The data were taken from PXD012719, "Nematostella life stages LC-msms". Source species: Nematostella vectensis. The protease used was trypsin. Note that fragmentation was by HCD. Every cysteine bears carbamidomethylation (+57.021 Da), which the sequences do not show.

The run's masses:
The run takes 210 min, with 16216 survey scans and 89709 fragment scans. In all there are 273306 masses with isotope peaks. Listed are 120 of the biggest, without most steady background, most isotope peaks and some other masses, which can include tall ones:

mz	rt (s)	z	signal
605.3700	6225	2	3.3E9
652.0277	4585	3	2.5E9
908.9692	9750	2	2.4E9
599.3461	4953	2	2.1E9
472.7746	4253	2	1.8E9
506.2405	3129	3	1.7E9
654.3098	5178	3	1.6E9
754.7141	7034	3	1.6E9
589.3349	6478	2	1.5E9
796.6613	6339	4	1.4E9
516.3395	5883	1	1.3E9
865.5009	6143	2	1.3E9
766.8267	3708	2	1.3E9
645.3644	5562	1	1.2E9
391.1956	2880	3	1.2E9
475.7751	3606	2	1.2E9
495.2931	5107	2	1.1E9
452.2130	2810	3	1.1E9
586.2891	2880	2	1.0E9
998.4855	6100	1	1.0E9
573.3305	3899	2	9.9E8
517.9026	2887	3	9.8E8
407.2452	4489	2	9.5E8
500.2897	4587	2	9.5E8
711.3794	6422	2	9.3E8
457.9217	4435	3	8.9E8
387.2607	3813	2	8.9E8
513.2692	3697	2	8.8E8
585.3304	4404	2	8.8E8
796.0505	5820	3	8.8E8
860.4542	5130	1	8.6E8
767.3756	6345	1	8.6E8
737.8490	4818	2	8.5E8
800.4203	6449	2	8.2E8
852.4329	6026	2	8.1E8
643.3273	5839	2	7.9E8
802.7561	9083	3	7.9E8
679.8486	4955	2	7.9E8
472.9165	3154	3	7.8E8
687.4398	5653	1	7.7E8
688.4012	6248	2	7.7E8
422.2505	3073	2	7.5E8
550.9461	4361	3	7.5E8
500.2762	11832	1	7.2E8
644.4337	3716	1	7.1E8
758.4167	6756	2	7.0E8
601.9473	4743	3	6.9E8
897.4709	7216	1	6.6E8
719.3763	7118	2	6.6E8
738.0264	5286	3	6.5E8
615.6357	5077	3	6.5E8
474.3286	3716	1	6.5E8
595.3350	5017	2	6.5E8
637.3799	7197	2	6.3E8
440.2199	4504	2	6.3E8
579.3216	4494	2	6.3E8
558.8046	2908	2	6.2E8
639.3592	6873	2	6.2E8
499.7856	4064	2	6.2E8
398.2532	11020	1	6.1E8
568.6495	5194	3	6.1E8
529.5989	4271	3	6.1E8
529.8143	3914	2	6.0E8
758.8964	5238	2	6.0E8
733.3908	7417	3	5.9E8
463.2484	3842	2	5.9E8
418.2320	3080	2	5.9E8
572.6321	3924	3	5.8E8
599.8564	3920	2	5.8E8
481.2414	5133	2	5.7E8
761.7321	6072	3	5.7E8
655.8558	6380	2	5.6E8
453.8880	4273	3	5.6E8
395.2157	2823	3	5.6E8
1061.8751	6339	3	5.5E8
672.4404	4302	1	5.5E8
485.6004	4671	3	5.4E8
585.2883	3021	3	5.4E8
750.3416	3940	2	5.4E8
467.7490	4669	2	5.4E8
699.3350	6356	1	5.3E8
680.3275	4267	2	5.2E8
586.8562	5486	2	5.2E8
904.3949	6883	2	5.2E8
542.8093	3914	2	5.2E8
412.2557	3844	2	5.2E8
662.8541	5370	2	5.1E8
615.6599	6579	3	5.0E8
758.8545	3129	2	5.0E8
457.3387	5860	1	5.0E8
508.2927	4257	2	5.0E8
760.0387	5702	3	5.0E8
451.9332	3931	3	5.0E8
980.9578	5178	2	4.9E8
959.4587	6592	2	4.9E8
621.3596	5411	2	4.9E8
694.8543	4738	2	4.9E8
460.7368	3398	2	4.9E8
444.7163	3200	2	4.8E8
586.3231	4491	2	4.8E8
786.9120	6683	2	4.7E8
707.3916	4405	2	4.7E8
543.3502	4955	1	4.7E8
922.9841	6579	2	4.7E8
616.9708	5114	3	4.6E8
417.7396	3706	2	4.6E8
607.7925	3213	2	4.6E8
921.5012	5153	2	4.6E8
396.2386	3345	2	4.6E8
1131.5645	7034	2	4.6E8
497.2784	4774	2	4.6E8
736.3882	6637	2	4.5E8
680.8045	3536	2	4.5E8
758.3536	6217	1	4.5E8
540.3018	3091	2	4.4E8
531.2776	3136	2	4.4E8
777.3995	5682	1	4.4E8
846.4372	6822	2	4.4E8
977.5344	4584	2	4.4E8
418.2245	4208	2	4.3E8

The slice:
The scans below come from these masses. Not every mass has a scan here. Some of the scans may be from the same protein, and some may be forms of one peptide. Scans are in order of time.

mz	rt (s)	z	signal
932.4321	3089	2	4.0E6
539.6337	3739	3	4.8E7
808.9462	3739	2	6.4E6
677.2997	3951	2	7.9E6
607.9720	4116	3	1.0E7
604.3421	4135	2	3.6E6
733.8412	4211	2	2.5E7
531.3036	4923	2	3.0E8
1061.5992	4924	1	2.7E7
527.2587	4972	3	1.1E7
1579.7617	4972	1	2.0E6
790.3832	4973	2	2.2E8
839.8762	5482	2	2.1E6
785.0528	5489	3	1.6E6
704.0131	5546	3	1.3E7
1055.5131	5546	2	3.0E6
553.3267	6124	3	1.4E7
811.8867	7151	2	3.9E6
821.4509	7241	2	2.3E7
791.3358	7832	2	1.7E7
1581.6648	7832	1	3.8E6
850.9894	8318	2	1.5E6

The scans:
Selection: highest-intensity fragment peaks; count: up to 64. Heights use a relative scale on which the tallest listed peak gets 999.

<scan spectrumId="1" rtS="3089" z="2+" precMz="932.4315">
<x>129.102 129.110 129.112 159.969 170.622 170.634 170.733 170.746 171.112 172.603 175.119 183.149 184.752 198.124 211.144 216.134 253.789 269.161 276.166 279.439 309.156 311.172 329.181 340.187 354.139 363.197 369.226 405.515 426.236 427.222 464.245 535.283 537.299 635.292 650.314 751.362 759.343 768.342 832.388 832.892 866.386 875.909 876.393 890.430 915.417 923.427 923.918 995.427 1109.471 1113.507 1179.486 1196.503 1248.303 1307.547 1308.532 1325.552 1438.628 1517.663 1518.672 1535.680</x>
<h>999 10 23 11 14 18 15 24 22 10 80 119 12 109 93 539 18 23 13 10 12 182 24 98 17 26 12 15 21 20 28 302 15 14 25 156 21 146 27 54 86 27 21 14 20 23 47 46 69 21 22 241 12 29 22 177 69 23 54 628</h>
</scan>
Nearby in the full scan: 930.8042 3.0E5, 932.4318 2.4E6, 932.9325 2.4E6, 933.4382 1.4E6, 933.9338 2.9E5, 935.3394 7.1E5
Fragment assignments:
* 175.119 = y1
* 276.166 = y2
* 363.197 = y3
* 464.245 = y4
* 535.283 = y5
* 650.314 = y6
* 751.362 = y7
* 866.386 = y8
* 995.427 = y9
* 1109.471 = y10
* 1196.503 = y11
* 1325.552 = y12
* 1438.628 = y13
* 1535.680 = y14
* 768.342 = y14^2
* 832.388 = y15^2
* 875.909 = y16^2
* 329.181 = b3
* 426.236 = b4
* 1113.507 = b10
* 1179.486 = y11-17
* 1307.547 = y12-18
* 1308.532 = y12-17
* 1517.663 = y14-18
* 1518.672 = y14-17
* 759.343 = y14-18^2
* 311.172 = b3-18
* 923.427 = prec-18^2
* 923.918 = prec-17^2
* 183.149 = internal PL-28
* 198.124 = internal SK-18
* 211.144 = internal PL
* 216.134 = internal SK
* 340.187 = internal PLE
* 427.222 = internal PLES
* 129.112 = immonium R
* 832.892 = y15^2 iso1
Best candidate: [Acetyl]-ASKPLESNEDTDATSTR
Est. probability: 99%

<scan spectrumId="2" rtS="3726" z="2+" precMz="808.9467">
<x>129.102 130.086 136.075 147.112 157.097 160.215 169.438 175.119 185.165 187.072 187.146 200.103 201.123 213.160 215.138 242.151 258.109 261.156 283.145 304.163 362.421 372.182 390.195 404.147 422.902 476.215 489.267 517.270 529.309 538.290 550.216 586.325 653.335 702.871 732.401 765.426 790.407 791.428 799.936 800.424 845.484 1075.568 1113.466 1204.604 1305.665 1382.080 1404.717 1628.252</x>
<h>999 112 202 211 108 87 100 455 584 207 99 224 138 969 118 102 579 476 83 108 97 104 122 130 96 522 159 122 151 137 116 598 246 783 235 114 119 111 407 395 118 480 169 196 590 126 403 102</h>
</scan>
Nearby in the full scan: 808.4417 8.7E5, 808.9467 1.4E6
Fragment assignments:
* 175.119 = y1
* 304.163 = y2
* 517.270 = y4
* 732.401 = y6
* 845.484 = y7
* 1075.568 = y9
* 538.290 = y9^2
* 1204.604 = y10
* 1305.665 = y11
* 653.335 = y11^2
* 1404.717 = y12
* 702.871 = y12^2
* 213.160 = b2
* 185.165 = a2
* 799.936 = prec-18^2
* 800.424 = prec-17^2
* 201.123 = internal VT
Best candidate: IVVTETELSKVNER
Est. probability: 99%

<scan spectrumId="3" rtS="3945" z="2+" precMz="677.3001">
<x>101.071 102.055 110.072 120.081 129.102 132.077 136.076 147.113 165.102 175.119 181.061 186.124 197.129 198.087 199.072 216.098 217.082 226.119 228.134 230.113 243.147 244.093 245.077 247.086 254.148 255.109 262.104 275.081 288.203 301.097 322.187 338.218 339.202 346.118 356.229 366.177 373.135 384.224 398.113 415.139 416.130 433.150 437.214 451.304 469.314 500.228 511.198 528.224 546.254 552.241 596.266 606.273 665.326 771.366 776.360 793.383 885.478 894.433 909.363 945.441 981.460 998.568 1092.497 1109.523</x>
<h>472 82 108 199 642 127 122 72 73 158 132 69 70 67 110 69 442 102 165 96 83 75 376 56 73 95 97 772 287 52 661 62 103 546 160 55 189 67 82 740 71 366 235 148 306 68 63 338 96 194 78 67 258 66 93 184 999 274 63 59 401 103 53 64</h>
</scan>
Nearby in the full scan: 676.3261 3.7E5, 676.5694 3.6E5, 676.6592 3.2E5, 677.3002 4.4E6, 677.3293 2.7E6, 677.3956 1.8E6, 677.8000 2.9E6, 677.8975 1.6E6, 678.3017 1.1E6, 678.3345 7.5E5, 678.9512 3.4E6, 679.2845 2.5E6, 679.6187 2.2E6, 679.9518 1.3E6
Fragment assignments:
* 175.119 = y1
* 322.187 = y2
* 437.214 = y3
* 552.241 = y4
* 665.326 = y5
* 793.383 = y6
* 894.433 = y7
* 981.460 = y8
* 1109.523 = y9
* 245.077 = b2
* 373.135 = b3
* 776.360 = y6-17
* 1092.497 = y9-17
* 546.254 = y9-18^2
* 217.082 = a2
* 101.071 = immonium Q
* 102.055 = immonium E
* 120.081 = immonium F
Best candidate: DEQSTQIDDFR
Est. probability: 99%

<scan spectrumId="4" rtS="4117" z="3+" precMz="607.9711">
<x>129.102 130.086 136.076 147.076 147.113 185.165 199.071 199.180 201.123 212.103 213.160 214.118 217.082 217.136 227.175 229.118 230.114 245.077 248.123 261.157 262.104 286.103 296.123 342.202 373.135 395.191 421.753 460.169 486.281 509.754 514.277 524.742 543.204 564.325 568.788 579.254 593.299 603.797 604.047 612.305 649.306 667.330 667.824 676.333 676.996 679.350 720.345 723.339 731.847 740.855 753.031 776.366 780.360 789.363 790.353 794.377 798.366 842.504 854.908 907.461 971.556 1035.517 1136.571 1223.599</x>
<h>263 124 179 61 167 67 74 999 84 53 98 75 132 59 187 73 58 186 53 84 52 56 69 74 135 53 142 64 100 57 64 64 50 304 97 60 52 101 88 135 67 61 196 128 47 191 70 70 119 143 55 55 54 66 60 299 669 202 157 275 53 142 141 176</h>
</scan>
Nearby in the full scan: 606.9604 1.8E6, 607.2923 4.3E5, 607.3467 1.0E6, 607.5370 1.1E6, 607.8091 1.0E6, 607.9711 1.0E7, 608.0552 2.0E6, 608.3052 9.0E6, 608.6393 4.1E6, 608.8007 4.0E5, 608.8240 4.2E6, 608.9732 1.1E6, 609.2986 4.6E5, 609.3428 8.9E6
Fragment assignments:
* 147.113 = y1
* 261.157 = y2
* 564.325 = y4
* 679.350 = y5
* 794.377 = y6
* 907.461 = y7
* 1035.517 = y8
* 1136.571 = y9
* 568.788 = y9^2
* 1223.599 = y10
* 612.305 = y10^2
* 676.333 = y11^2
* 740.855 = y12^2
* 798.366 = y13^2
* 854.908 = y14^2
* 227.175 = b2
* 342.202 = b3
* 129.102 = y1-18
* 130.086 = y1-17
* 776.366 = y6-18
* 509.754 = y8-17^2
* 603.797 = y10-17^2
* 667.330 = y11-18^2
* 667.824 = y11-17^2
* 731.847 = y12-18^2
* 789.363 = y13-18^2
* 199.180 = a2
* 201.123 = internal LD-28
* 212.103 = internal TQ-18
* 217.082 = internal DE-28
* 229.118 = internal LD
* 230.114 = internal TQ
* 245.077 = internal DE
* 373.135 = internal DEQ
* 460.169 = internal DEQS
Best candidate: LLDEQSTQIDDFRNK
Est. probability: 99%

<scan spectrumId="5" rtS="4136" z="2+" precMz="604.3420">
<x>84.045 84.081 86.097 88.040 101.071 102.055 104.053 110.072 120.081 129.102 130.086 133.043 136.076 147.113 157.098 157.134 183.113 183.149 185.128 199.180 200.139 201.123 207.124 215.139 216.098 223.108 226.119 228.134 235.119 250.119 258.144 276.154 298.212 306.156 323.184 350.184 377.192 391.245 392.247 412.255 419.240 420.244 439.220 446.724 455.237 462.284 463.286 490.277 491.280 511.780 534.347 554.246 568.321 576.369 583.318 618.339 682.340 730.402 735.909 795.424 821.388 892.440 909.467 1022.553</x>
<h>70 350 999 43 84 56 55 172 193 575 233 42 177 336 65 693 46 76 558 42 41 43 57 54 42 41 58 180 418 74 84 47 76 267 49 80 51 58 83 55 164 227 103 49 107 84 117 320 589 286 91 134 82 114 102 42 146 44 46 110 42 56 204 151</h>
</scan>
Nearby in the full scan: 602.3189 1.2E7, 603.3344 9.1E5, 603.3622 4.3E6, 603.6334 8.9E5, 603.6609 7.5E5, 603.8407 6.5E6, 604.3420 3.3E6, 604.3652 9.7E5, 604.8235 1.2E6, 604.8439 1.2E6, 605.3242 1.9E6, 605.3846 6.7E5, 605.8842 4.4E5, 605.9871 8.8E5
Fragment assignments:
* 147.113 = y1
* 276.154 = y2
* 439.220 = y3
* 554.246 = y4
* 682.340 = y5
* 795.424 = y6
* 909.467 = y7
* 455.237 = y7^2
* 1022.553 = y8
* 511.780 = y8^2
* 568.321 = y9^2
* 185.128 = b2
* 298.212 = b3
* 412.255 = b4
* 129.102 = y1-18
* 130.086 = y1-17
* 258.144 = y2-18
* 892.440 = y7-17
* 446.724 = y7-17^2
* 157.134 = a2
* 200.139 = internal LN-28
* 228.134 = internal LN
* 84.045 = immonium E-18
* 84.081 = immonium K-17
* 86.097 = immonium L/I
* 88.040 = immonium D
* 102.055 = immonium E
* 136.076 = immonium Y
Best candidate: ALLNLKDYEK picked at isotope +1
Est. probability: 99%

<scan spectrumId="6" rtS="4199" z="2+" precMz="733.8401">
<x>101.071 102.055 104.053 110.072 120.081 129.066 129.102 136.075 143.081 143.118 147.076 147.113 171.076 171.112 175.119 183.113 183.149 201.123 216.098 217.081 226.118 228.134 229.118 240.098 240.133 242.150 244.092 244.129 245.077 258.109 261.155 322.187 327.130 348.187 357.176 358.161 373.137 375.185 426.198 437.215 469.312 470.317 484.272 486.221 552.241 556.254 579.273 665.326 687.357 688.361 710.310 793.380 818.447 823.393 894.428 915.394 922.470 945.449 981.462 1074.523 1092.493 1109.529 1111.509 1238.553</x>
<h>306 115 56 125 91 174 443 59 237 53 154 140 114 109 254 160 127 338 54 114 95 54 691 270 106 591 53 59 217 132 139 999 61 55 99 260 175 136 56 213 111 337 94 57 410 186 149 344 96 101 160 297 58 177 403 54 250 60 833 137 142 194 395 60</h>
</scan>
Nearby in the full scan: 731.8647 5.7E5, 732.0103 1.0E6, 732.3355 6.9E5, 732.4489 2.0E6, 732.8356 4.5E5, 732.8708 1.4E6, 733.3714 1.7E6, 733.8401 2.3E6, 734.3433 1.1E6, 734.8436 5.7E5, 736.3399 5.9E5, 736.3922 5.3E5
Compared with scan 3, this peptide measures about 113.08 Da heavier. Recurring here: that scan's y2, y3, y4, y5, y6, y7, y8 and y9. Shifted by that mass: that scan's b2 to 358.161 (b3 here), b3 to 486.221 (b4 here).
Fragment assignments:
* 175.119 = y1
* 322.187 = y2
* 437.215 = y3
* 552.241 = y4
* 665.326 = y5
* 793.380 = y6
* 894.428 = y7
* 981.462 = y8
* 1109.529 = y9
* 1238.553 = y10
* 229.118 = b2
* 358.161 = b3
* 486.221 = b4
* 1092.493 = y9-17
* 201.123 = a2
* 216.098 = internal QS
* 217.081 = internal DE-28
* 240.098 = internal EQ-18
* 242.150 = internal QI
* 245.077 = internal DE
* 258.109 = internal EQ
* 357.176 = internal QID
* 373.137 = internal DEQ
* 101.071 = immonium Q
* 102.055 = immonium E
* 120.081 = immonium F
Best candidate: LDEQSTQIDDFR
Est. probability: 99%

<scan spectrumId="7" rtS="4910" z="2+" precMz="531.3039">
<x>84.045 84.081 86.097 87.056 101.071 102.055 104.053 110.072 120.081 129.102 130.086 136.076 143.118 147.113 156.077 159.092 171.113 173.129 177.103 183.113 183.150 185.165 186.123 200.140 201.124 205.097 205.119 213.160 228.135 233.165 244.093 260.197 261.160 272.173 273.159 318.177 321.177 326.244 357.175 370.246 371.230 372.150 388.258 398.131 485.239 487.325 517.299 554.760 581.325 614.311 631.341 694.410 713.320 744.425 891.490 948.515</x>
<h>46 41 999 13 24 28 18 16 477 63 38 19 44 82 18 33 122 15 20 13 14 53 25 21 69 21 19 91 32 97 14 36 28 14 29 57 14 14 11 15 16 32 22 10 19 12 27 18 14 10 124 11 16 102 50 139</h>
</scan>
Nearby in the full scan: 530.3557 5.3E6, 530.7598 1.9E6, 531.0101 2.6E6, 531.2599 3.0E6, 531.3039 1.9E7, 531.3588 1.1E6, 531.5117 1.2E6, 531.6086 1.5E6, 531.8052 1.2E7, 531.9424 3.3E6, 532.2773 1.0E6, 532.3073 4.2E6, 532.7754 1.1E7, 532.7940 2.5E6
Fragment assignments:
* 147.113 = y1
* 260.197 = y2
* 388.258 = y3
* 517.299 = y4
* 631.341 = y5
* 744.425 = y6
* 891.490 = y7
* 948.515 = y8
* 171.113 = b2
* 129.102 = y1-18
* 130.086 = y1-17
* 370.246 = y3-18
* 371.230 = y3-17
* 614.311 = y5-17
* 143.118 = a2
* 177.103 = internal GF-28
* 200.140 = internal LN-28
* 205.097 = internal GF
* 228.135 = internal LN
* 233.165 = internal FL-28
* 244.093 = internal NE
* 261.160 = internal FL
* 357.175 = internal LNE
* 372.150 = internal NEQ
* 485.239 = internal LNEQ
* 84.045 = immonium E-18
* 84.081 = immonium K-17
* 86.097 = immonium L/I
* 87.056 = immonium N
* 101.071 = immonium Q
* 102.055 = immonium E
* 120.081 = immonium F
Best candidate: IGFLNEQLK
Est. probability: 99%

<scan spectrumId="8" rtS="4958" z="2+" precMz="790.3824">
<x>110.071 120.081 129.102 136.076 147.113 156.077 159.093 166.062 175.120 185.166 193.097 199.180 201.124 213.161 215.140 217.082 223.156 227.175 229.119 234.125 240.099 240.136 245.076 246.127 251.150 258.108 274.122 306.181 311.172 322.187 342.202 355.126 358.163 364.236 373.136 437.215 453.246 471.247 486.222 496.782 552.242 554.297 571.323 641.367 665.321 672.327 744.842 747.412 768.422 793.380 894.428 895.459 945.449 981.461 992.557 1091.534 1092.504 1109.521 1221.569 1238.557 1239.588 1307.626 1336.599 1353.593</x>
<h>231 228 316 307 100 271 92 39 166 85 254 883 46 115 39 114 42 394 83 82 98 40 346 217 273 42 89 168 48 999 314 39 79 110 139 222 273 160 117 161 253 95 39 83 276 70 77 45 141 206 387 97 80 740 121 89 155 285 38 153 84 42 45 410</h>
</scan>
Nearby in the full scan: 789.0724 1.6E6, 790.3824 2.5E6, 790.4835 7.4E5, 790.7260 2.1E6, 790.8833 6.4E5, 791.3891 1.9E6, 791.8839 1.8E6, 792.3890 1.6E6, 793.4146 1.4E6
Relative to scan 6, the neutral mass is about 113.08 Da heavier. The peaks in common include scan 6's y3, y4, y5, y6, y7, y8, y9 and y10. Shifted by that mass: that scan's b2 to 342.202 (b3 here), b3 to 471.247 (b4 here).
Fragment assignments:
* 175.120 = y1
* 322.187 = y2
* 437.215 = y3
* 552.242 = y4
* 665.321 = y5
* 793.380 = y6
* 894.428 = y7
* 981.461 = y8
* 1109.521 = y9
* 1238.557 = y10
* 1353.593 = y11
* 227.175 = b2
* 342.202 = b3
* 471.247 = b4
* 1092.504 = y9-17
* 199.180 = a2
* 201.124 = internal LD-28
* 217.082 = internal DE-28
* 229.119 = internal LD
* 240.099 = internal EQ-18
* 245.076 = internal DE
* 258.108 = internal EQ
* 355.126 = internal DEQ-18
* 358.163 = internal LDE
* 373.136 = internal DEQ
* 486.222 = internal LDEQ
* 120.081 = immonium F
Best candidate: LLDEQSTQIDDFR
Est. probability: 99%

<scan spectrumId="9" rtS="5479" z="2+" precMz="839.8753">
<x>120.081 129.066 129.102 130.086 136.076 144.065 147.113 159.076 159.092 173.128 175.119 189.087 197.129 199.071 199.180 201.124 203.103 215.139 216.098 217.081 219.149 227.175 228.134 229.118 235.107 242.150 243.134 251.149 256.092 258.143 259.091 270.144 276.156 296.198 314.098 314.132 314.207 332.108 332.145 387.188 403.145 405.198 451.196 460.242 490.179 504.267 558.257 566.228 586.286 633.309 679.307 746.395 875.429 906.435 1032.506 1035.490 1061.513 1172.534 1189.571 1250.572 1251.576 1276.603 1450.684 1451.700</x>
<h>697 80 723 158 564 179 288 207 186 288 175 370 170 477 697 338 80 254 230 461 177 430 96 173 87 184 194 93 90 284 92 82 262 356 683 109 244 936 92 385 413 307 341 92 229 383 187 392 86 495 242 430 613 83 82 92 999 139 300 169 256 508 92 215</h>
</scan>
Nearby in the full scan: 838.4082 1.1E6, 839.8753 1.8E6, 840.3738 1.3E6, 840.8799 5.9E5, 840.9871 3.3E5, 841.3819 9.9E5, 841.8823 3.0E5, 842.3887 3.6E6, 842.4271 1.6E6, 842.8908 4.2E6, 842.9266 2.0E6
Fragment assignments:
* 147.113 = y1
* 276.156 = y2
* 405.198 = y3
* 504.267 = y4
* 633.309 = y5
* 746.395 = y6
* 875.429 = y7
* 1061.513 = y8
* 1189.571 = y9
* 1276.603 = y10
* 217.081 = b2
* 332.108 = b3
* 403.145 = b4
* 490.179 = b5
* 129.102 = y1-18
* 130.086 = y1-17
* 258.143 = y2-18
* 387.188 = y3-18
* 586.286 = y9-18^2
* 199.071 = b2-18
* 314.098 = b3-18
* 189.087 = a2
* 159.076 = internal AS
* 201.124 = internal EV-28
* 215.139 = internal EI-28
* 216.098 = internal SQ
* 229.118 = internal EV
* 243.134 = internal EI
* 259.091 = internal EE
* 558.257 = internal WEIE
* 159.092 = immonium W
Best candidate: DTDASQWEIEVEEK
Est. probability: 99%

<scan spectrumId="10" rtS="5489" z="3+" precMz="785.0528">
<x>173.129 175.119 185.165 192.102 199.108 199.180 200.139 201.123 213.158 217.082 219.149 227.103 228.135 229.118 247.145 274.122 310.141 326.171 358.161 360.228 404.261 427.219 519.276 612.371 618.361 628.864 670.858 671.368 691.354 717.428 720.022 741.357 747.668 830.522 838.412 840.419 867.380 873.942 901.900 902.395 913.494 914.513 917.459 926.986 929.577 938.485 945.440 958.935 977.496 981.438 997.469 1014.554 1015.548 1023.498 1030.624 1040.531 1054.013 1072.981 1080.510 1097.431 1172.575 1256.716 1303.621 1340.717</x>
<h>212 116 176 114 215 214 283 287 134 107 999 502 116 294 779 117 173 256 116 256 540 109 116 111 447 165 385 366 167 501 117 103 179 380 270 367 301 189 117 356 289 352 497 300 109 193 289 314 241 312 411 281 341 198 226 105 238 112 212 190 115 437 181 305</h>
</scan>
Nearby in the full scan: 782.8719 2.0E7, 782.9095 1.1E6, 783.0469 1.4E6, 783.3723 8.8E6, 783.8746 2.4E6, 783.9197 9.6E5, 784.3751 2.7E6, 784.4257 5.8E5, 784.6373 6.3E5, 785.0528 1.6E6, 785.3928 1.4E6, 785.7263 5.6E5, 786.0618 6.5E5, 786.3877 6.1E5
Fragment assignments:
* 404.261 = y3
* 618.361 = y5
* 717.428 = y6
* 929.577 = y8
* 1030.624 = y9
* 1256.716 = y11
* 628.864 = y11^2
* 873.942 = y15^2
* 917.459 = y16^2
* 997.469 = y17^2
* 1054.013 = y18^2
* 247.145 = b2
* 360.228 = b3
* 1097.431 = b9
* 219.149 = a2
* 427.219 = internal PETV
Best candidate: FVLCSSCENPETVLVVDTRK
Est. probability: 99%

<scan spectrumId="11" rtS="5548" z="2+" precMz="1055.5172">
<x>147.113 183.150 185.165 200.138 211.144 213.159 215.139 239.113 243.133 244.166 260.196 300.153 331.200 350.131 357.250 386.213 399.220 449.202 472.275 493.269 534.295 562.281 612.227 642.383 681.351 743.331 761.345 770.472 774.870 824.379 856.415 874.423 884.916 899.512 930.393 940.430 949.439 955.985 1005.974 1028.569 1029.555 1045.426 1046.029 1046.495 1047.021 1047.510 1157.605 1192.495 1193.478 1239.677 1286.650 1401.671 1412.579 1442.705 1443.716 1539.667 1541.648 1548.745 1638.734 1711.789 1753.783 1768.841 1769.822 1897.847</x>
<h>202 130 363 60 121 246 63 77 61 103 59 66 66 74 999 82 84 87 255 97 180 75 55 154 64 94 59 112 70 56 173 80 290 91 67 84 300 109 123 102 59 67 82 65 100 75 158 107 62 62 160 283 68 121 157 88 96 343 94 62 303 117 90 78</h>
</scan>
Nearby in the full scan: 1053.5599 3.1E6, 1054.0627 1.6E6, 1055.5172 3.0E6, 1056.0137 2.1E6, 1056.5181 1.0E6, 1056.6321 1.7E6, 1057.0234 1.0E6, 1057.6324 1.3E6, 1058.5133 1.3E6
Fragment assignments:
* 147.113 = y1
* 260.196 = y2
* 357.250 = y3
* 472.275 = y4
* 642.383 = y6
* 770.472 = y7
* 899.512 = y8
* 1028.569 = y9
* 1157.605 = y10
* 1286.650 = y11
* 1401.671 = y12
* 1548.745 = y13
* 774.870 = y13^2
* 1711.789 = y14
* 856.415 = y14^2
* 1768.841 = y15
* 884.916 = y15^2
* 1897.847 = y16
* 949.439 = y16^2
* 1005.974 = y17^2
* 213.159 = b2
* 399.220 = b4
* 562.281 = b5
* 824.379 = b7
* 1539.667 = b13
* 1638.734 = b14
* 1753.783 = b15
* 940.430 = y16-18^2
* 1193.478 = b10-18
* 761.345 = b13-18^2
* 185.165 = a2
* 1046.495 = prec-18^2
* 1047.021 = prec-17^2
* 183.150 = internal PI-28
* 200.138 = internal KA
* 211.144 = internal PI
* 215.139 = internal LE-28
* 243.133 = internal LE
* 300.153 = internal LEG
* 350.131 = internal EGY
Best candidate: VLEGYFDEEEEKAVDPIK
Est. probability: 99%

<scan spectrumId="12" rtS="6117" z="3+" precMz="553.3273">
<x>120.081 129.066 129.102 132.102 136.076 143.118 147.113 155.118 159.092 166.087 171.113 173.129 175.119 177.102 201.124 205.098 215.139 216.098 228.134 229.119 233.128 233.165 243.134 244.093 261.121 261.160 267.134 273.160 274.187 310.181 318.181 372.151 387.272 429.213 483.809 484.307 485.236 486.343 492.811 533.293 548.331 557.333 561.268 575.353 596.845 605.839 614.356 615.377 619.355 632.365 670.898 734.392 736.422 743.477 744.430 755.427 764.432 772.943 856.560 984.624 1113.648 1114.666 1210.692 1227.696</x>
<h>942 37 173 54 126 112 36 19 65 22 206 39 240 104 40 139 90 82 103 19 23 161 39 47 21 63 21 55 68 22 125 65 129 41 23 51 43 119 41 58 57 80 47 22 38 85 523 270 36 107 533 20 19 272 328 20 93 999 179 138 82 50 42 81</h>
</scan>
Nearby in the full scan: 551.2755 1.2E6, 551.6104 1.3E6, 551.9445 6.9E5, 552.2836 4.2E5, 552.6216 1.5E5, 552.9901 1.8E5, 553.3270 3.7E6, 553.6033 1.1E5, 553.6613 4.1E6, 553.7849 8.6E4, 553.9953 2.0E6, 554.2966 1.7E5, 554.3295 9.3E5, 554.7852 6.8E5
Against scan 7, this peptide measures about 596.37 Da heavier. Shared peaks include scan 7's b2. Shifted by that mass: scan 7's y1 to 743.477 (y6 here), y2 to 856.560 (y7 here), y3 to 984.624 (y8 here), y4 to 1113.648 (y9 here), y5 to 1227.696 (y10 here).
Fragment assignments:
* 175.119 = y1
* 274.187 = y2
* 387.272 = y3
* 486.343 = y4
* 615.377 = y5
* 743.477 = y6
* 856.560 = y7
* 984.624 = y8
* 492.811 = y8^2
* 1113.648 = y9
* 557.333 = y9^2
* 1227.696 = y10
* 614.356 = y10^2
* 670.898 = y11^2
* 744.430 = y12^2
* 772.943 = y13^2
* 171.113 = b2
* 318.181 = b3
* 483.809 = y8-18^2
* 548.331 = y9-18^2
* 1210.692 = y10-17
* 605.839 = y10-17^2
* 764.432 = y13-17^2
* 143.118 = a2
* 177.102 = internal GF-28
* 201.124 = internal EV-28
* 205.098 = internal GF
* 216.098 = internal NE-28
* 228.134 = internal LN
* 229.119 = internal EV
* 233.165 = internal FL-28
* 244.093 = internal NE
* 261.160 = internal FL
* 372.151 = internal NEQ
* 485.236 = internal LNEQ
* 120.081 = immonium F
Best candidate: IGFLNEQLKEVLVR
Est. probability: 99%

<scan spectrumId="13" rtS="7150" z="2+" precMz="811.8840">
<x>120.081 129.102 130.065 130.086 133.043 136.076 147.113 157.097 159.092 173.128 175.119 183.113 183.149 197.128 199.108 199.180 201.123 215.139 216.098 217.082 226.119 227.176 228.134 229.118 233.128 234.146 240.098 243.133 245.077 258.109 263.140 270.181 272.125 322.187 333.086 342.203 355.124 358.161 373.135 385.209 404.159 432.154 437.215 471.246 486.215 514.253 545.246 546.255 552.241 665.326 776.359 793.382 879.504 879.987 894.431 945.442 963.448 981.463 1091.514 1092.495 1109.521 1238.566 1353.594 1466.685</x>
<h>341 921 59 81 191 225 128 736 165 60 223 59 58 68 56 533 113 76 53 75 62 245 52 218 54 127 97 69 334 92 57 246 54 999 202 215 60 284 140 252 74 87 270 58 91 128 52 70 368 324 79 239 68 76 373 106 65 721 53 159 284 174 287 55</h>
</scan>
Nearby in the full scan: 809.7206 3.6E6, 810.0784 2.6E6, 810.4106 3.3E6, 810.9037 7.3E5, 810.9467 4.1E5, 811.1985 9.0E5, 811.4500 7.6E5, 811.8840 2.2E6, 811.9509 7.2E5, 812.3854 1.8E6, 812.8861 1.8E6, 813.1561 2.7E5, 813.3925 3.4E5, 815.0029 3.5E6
Against scan 8, this peptide measures about 43.00 Da heavier. Recurring here: that scan's y4, y5, y6, y7, y8, y9, y10 and y11. Moved by the same mass: scan 8's b2 to 270.181, b3 to 385.209, b4 to 514.253.
Fragment assignments:
* 175.119 = y1
* 322.187 = y2
* 437.215 = y3
* 552.241 = y4
* 665.326 = y5
* 793.382 = y6
* 894.431 = y7
* 981.463 = y8
* 1109.521 = y9
* 1238.566 = y10
* 1353.594 = y11
* 1466.685 = y12
* 157.097 = b1
* 270.181 = b2
* 385.209 = b3
* 514.253 = b4
* 776.359 = y6-17
* 963.448 = y8-18
* 1091.514 = y9-18
* 1092.495 = y9-17
* 546.255 = y9-18^2
* 129.102 = a1
* 201.123 = internal LD-28
* 216.098 = internal QS
* 217.082 = internal DE-28
* 229.118 = internal LD
* 240.098 = internal EQ-18
* 245.077 = internal DE
* 258.109 = internal EQ
* 355.124 = internal DEQ-18
* 358.161 = internal LDE
* 373.135 = internal DEQ
* 120.081 = immonium F
Best candidate: [Carbamyl]-LLDEQSTQIDDFR
Est. probability: 90%

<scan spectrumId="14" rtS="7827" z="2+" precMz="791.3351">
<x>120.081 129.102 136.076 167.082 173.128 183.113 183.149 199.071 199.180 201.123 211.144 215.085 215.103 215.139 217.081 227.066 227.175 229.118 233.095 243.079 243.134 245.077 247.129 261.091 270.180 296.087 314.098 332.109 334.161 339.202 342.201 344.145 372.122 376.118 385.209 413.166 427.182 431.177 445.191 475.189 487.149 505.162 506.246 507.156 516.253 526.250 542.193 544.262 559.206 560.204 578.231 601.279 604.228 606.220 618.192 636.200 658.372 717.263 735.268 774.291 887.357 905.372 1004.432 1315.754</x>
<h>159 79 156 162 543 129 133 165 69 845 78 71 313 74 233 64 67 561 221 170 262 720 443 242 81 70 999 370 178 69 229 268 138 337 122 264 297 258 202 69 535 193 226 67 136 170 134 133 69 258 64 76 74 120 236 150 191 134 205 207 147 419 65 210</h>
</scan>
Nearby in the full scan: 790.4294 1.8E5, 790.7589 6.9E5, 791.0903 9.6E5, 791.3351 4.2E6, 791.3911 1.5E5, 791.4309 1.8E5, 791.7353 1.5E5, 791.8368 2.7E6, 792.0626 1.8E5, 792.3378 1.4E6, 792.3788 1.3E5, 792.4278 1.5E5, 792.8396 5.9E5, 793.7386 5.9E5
Fragment assignments:
* 247.129 = y2
* 334.161 = y3
* 578.231 = y5
* 261.091 = b2
* 505.162 = b4
* 636.200 = b5
* 735.268 = b6
* 905.372 = b8
* 1004.432 = b9
* 229.118 = y2-18
* 445.191 = y4-18
* 243.079 = b2-18
* 372.122 = b3-18
* 487.149 = b4-18
* 618.192 = b5-18
* 717.263 = b6-18
* 887.357 = b8-18
* 233.095 = a2
* 270.180 = internal VGL
* 314.098 = internal DES-18
* 332.109 = internal DES
* 344.145 = internal VDE
* 376.118 = internal MED
* 385.209 = internal GLVD
* 431.177 = internal VDES
* 475.189 = internal EDMV
* 507.156 = internal MEDM
Best candidate: EMEDMVGLVDESID
Est. probability: 99%

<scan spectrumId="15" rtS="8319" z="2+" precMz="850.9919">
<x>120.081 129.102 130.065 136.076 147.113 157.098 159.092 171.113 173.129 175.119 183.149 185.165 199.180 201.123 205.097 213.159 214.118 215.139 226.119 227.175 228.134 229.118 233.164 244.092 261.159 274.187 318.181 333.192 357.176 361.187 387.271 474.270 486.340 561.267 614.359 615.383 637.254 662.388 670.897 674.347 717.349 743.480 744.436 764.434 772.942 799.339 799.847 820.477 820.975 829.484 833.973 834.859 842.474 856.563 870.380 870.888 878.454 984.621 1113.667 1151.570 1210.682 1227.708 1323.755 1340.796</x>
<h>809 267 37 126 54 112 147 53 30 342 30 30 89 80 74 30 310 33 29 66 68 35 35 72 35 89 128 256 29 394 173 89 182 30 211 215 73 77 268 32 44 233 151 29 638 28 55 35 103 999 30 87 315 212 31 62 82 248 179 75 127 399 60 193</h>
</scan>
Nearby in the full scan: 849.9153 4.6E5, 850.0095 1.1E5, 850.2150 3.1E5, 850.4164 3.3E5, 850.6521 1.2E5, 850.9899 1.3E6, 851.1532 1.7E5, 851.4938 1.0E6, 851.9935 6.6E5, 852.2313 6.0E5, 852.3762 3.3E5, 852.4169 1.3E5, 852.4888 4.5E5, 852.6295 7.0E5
Relative to scan 12, the neutral mass is about 43.01 Da heavier. The peaks in common include that scan's y7, y8, y9, y10, y10^2, y11^2, y12^2 and y13^2. Moved by the same mass: that scan's b2 to 214.118, b3 to 361.187.
Fragment assignments:
* 175.119 = y1
* 274.187 = y2
* 387.271 = y3
* 486.340 = y4
* 615.383 = y5
* 743.480 = y6
* 856.563 = y7
* 984.621 = y8
* 1113.667 = y9
* 1227.708 = y10
* 614.359 = y10^2
* 1340.796 = y11
* 670.897 = y11^2
* 744.436 = y12^2
* 772.942 = y13^2
* 157.098 = b1
* 214.118 = b2
* 361.187 = b3
* 474.270 = b4
* 717.349 = b6
* 1210.682 = y10-17
* 1323.755 = y11-17
* 662.388 = y11-17^2
* 764.434 = y13-17^2
* 129.102 = a1
* 333.192 = a3
* 842.474 = prec-17^2
* 185.165 = internal VL-28
* 201.123 = internal EV-28
* 205.097 = internal GF
* 213.159 = internal VL
* 228.134 = internal LN
* 229.118 = internal EV
* 233.164 = internal FL-28
* 244.092 = internal NE
* 261.159 = internal FL
* 318.181 = internal GFL
* 357.176 = internal LNE
* 120.081 = immonium F
Best candidate: [Carbamyl]-IGFLNEQLKEVLVR
Est. probability: 90%

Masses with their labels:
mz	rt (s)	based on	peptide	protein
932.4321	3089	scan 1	[Acetyl]-ASKPLESNEDTDATSTR	peptidylprolyl isomerase (A7RZA5)
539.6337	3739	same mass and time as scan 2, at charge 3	IVVTETELSKVNER	Tropomyosin (A7S9G3)
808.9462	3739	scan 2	IVVTETELSKVNER	Tropomyosin (A7S9G3)
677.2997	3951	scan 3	DEQSTQIDDFR	Tropomyosin (A7S9G3)
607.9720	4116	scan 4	LLDEQSTQIDDFRNK	Tropomyosin (A7S9G3)
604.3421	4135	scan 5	ALLNLKDYEK picked at isotope +1	peptidylprolyl isomerase (A7RZA5)
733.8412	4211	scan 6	LDEQSTQIDDFR	Tropomyosin (A7S9G3)
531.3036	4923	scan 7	IGFLNEQLK	Tropomyosin (A7S9G3)
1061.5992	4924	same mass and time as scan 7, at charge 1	IGFLNEQLK	Tropomyosin (A7S9G3)
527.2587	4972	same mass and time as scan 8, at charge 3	LLDEQSTQIDDFR	Tropomyosin (A7S9G3)
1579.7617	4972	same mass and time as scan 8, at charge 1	LLDEQSTQIDDFR	Tropomyosin (A7S9G3)
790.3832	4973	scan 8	LLDEQSTQIDDFR	Tropomyosin (A7S9G3)
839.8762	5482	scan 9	DTDASQWEIEVEEK	Tropomyosin (A7S9G3)
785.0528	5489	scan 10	FVLCSSCENPETVLVVDTRK	Eukaryotic translation initiation factor 5 (A7RZU8)
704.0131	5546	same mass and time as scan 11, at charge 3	VLEGYFDEEEEKAVDPIK	peptidylprolyl isomerase (A7RZA5)
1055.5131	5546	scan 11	VLEGYFDEEEEKAVDPIK	peptidylprolyl isomerase (A7RZA5)
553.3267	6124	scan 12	IGFLNEQLKEVLVR	Tropomyosin (A7S9G3)
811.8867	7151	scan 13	[Carbamyl]-LLDEQSTQIDDFR	Tropomyosin (A7S9G3)
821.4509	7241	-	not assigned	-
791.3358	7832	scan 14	EMEDMVGLVDESID	Tropomyosin (A7S9G3)
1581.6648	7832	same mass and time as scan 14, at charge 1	EMEDMVGLVDESID	Tropomyosin (A7S9G3)
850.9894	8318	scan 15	[Carbamyl]-IGFLNEQLKEVLVR	Tropomyosin (A7S9G3)

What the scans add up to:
- Scans 1, 5 and 11: 3 peptides of peptidylprolyl isomerase (NEMVEDRAFT_v1g183679, A7RZA5). These scans cover residues 2-18, 301-318 and 362-371 of its 491 residues.
- Scans 2, 3, 4, 6, 7, 8, 9, 12, 13, 14 and 15: 9 peptides of Tropomyosin (NEMVEDRAFT_v1g109978, A7S9G3). These scans cover residues 127-140, 169-196, 210-224 and 231-244 of its 244 residues.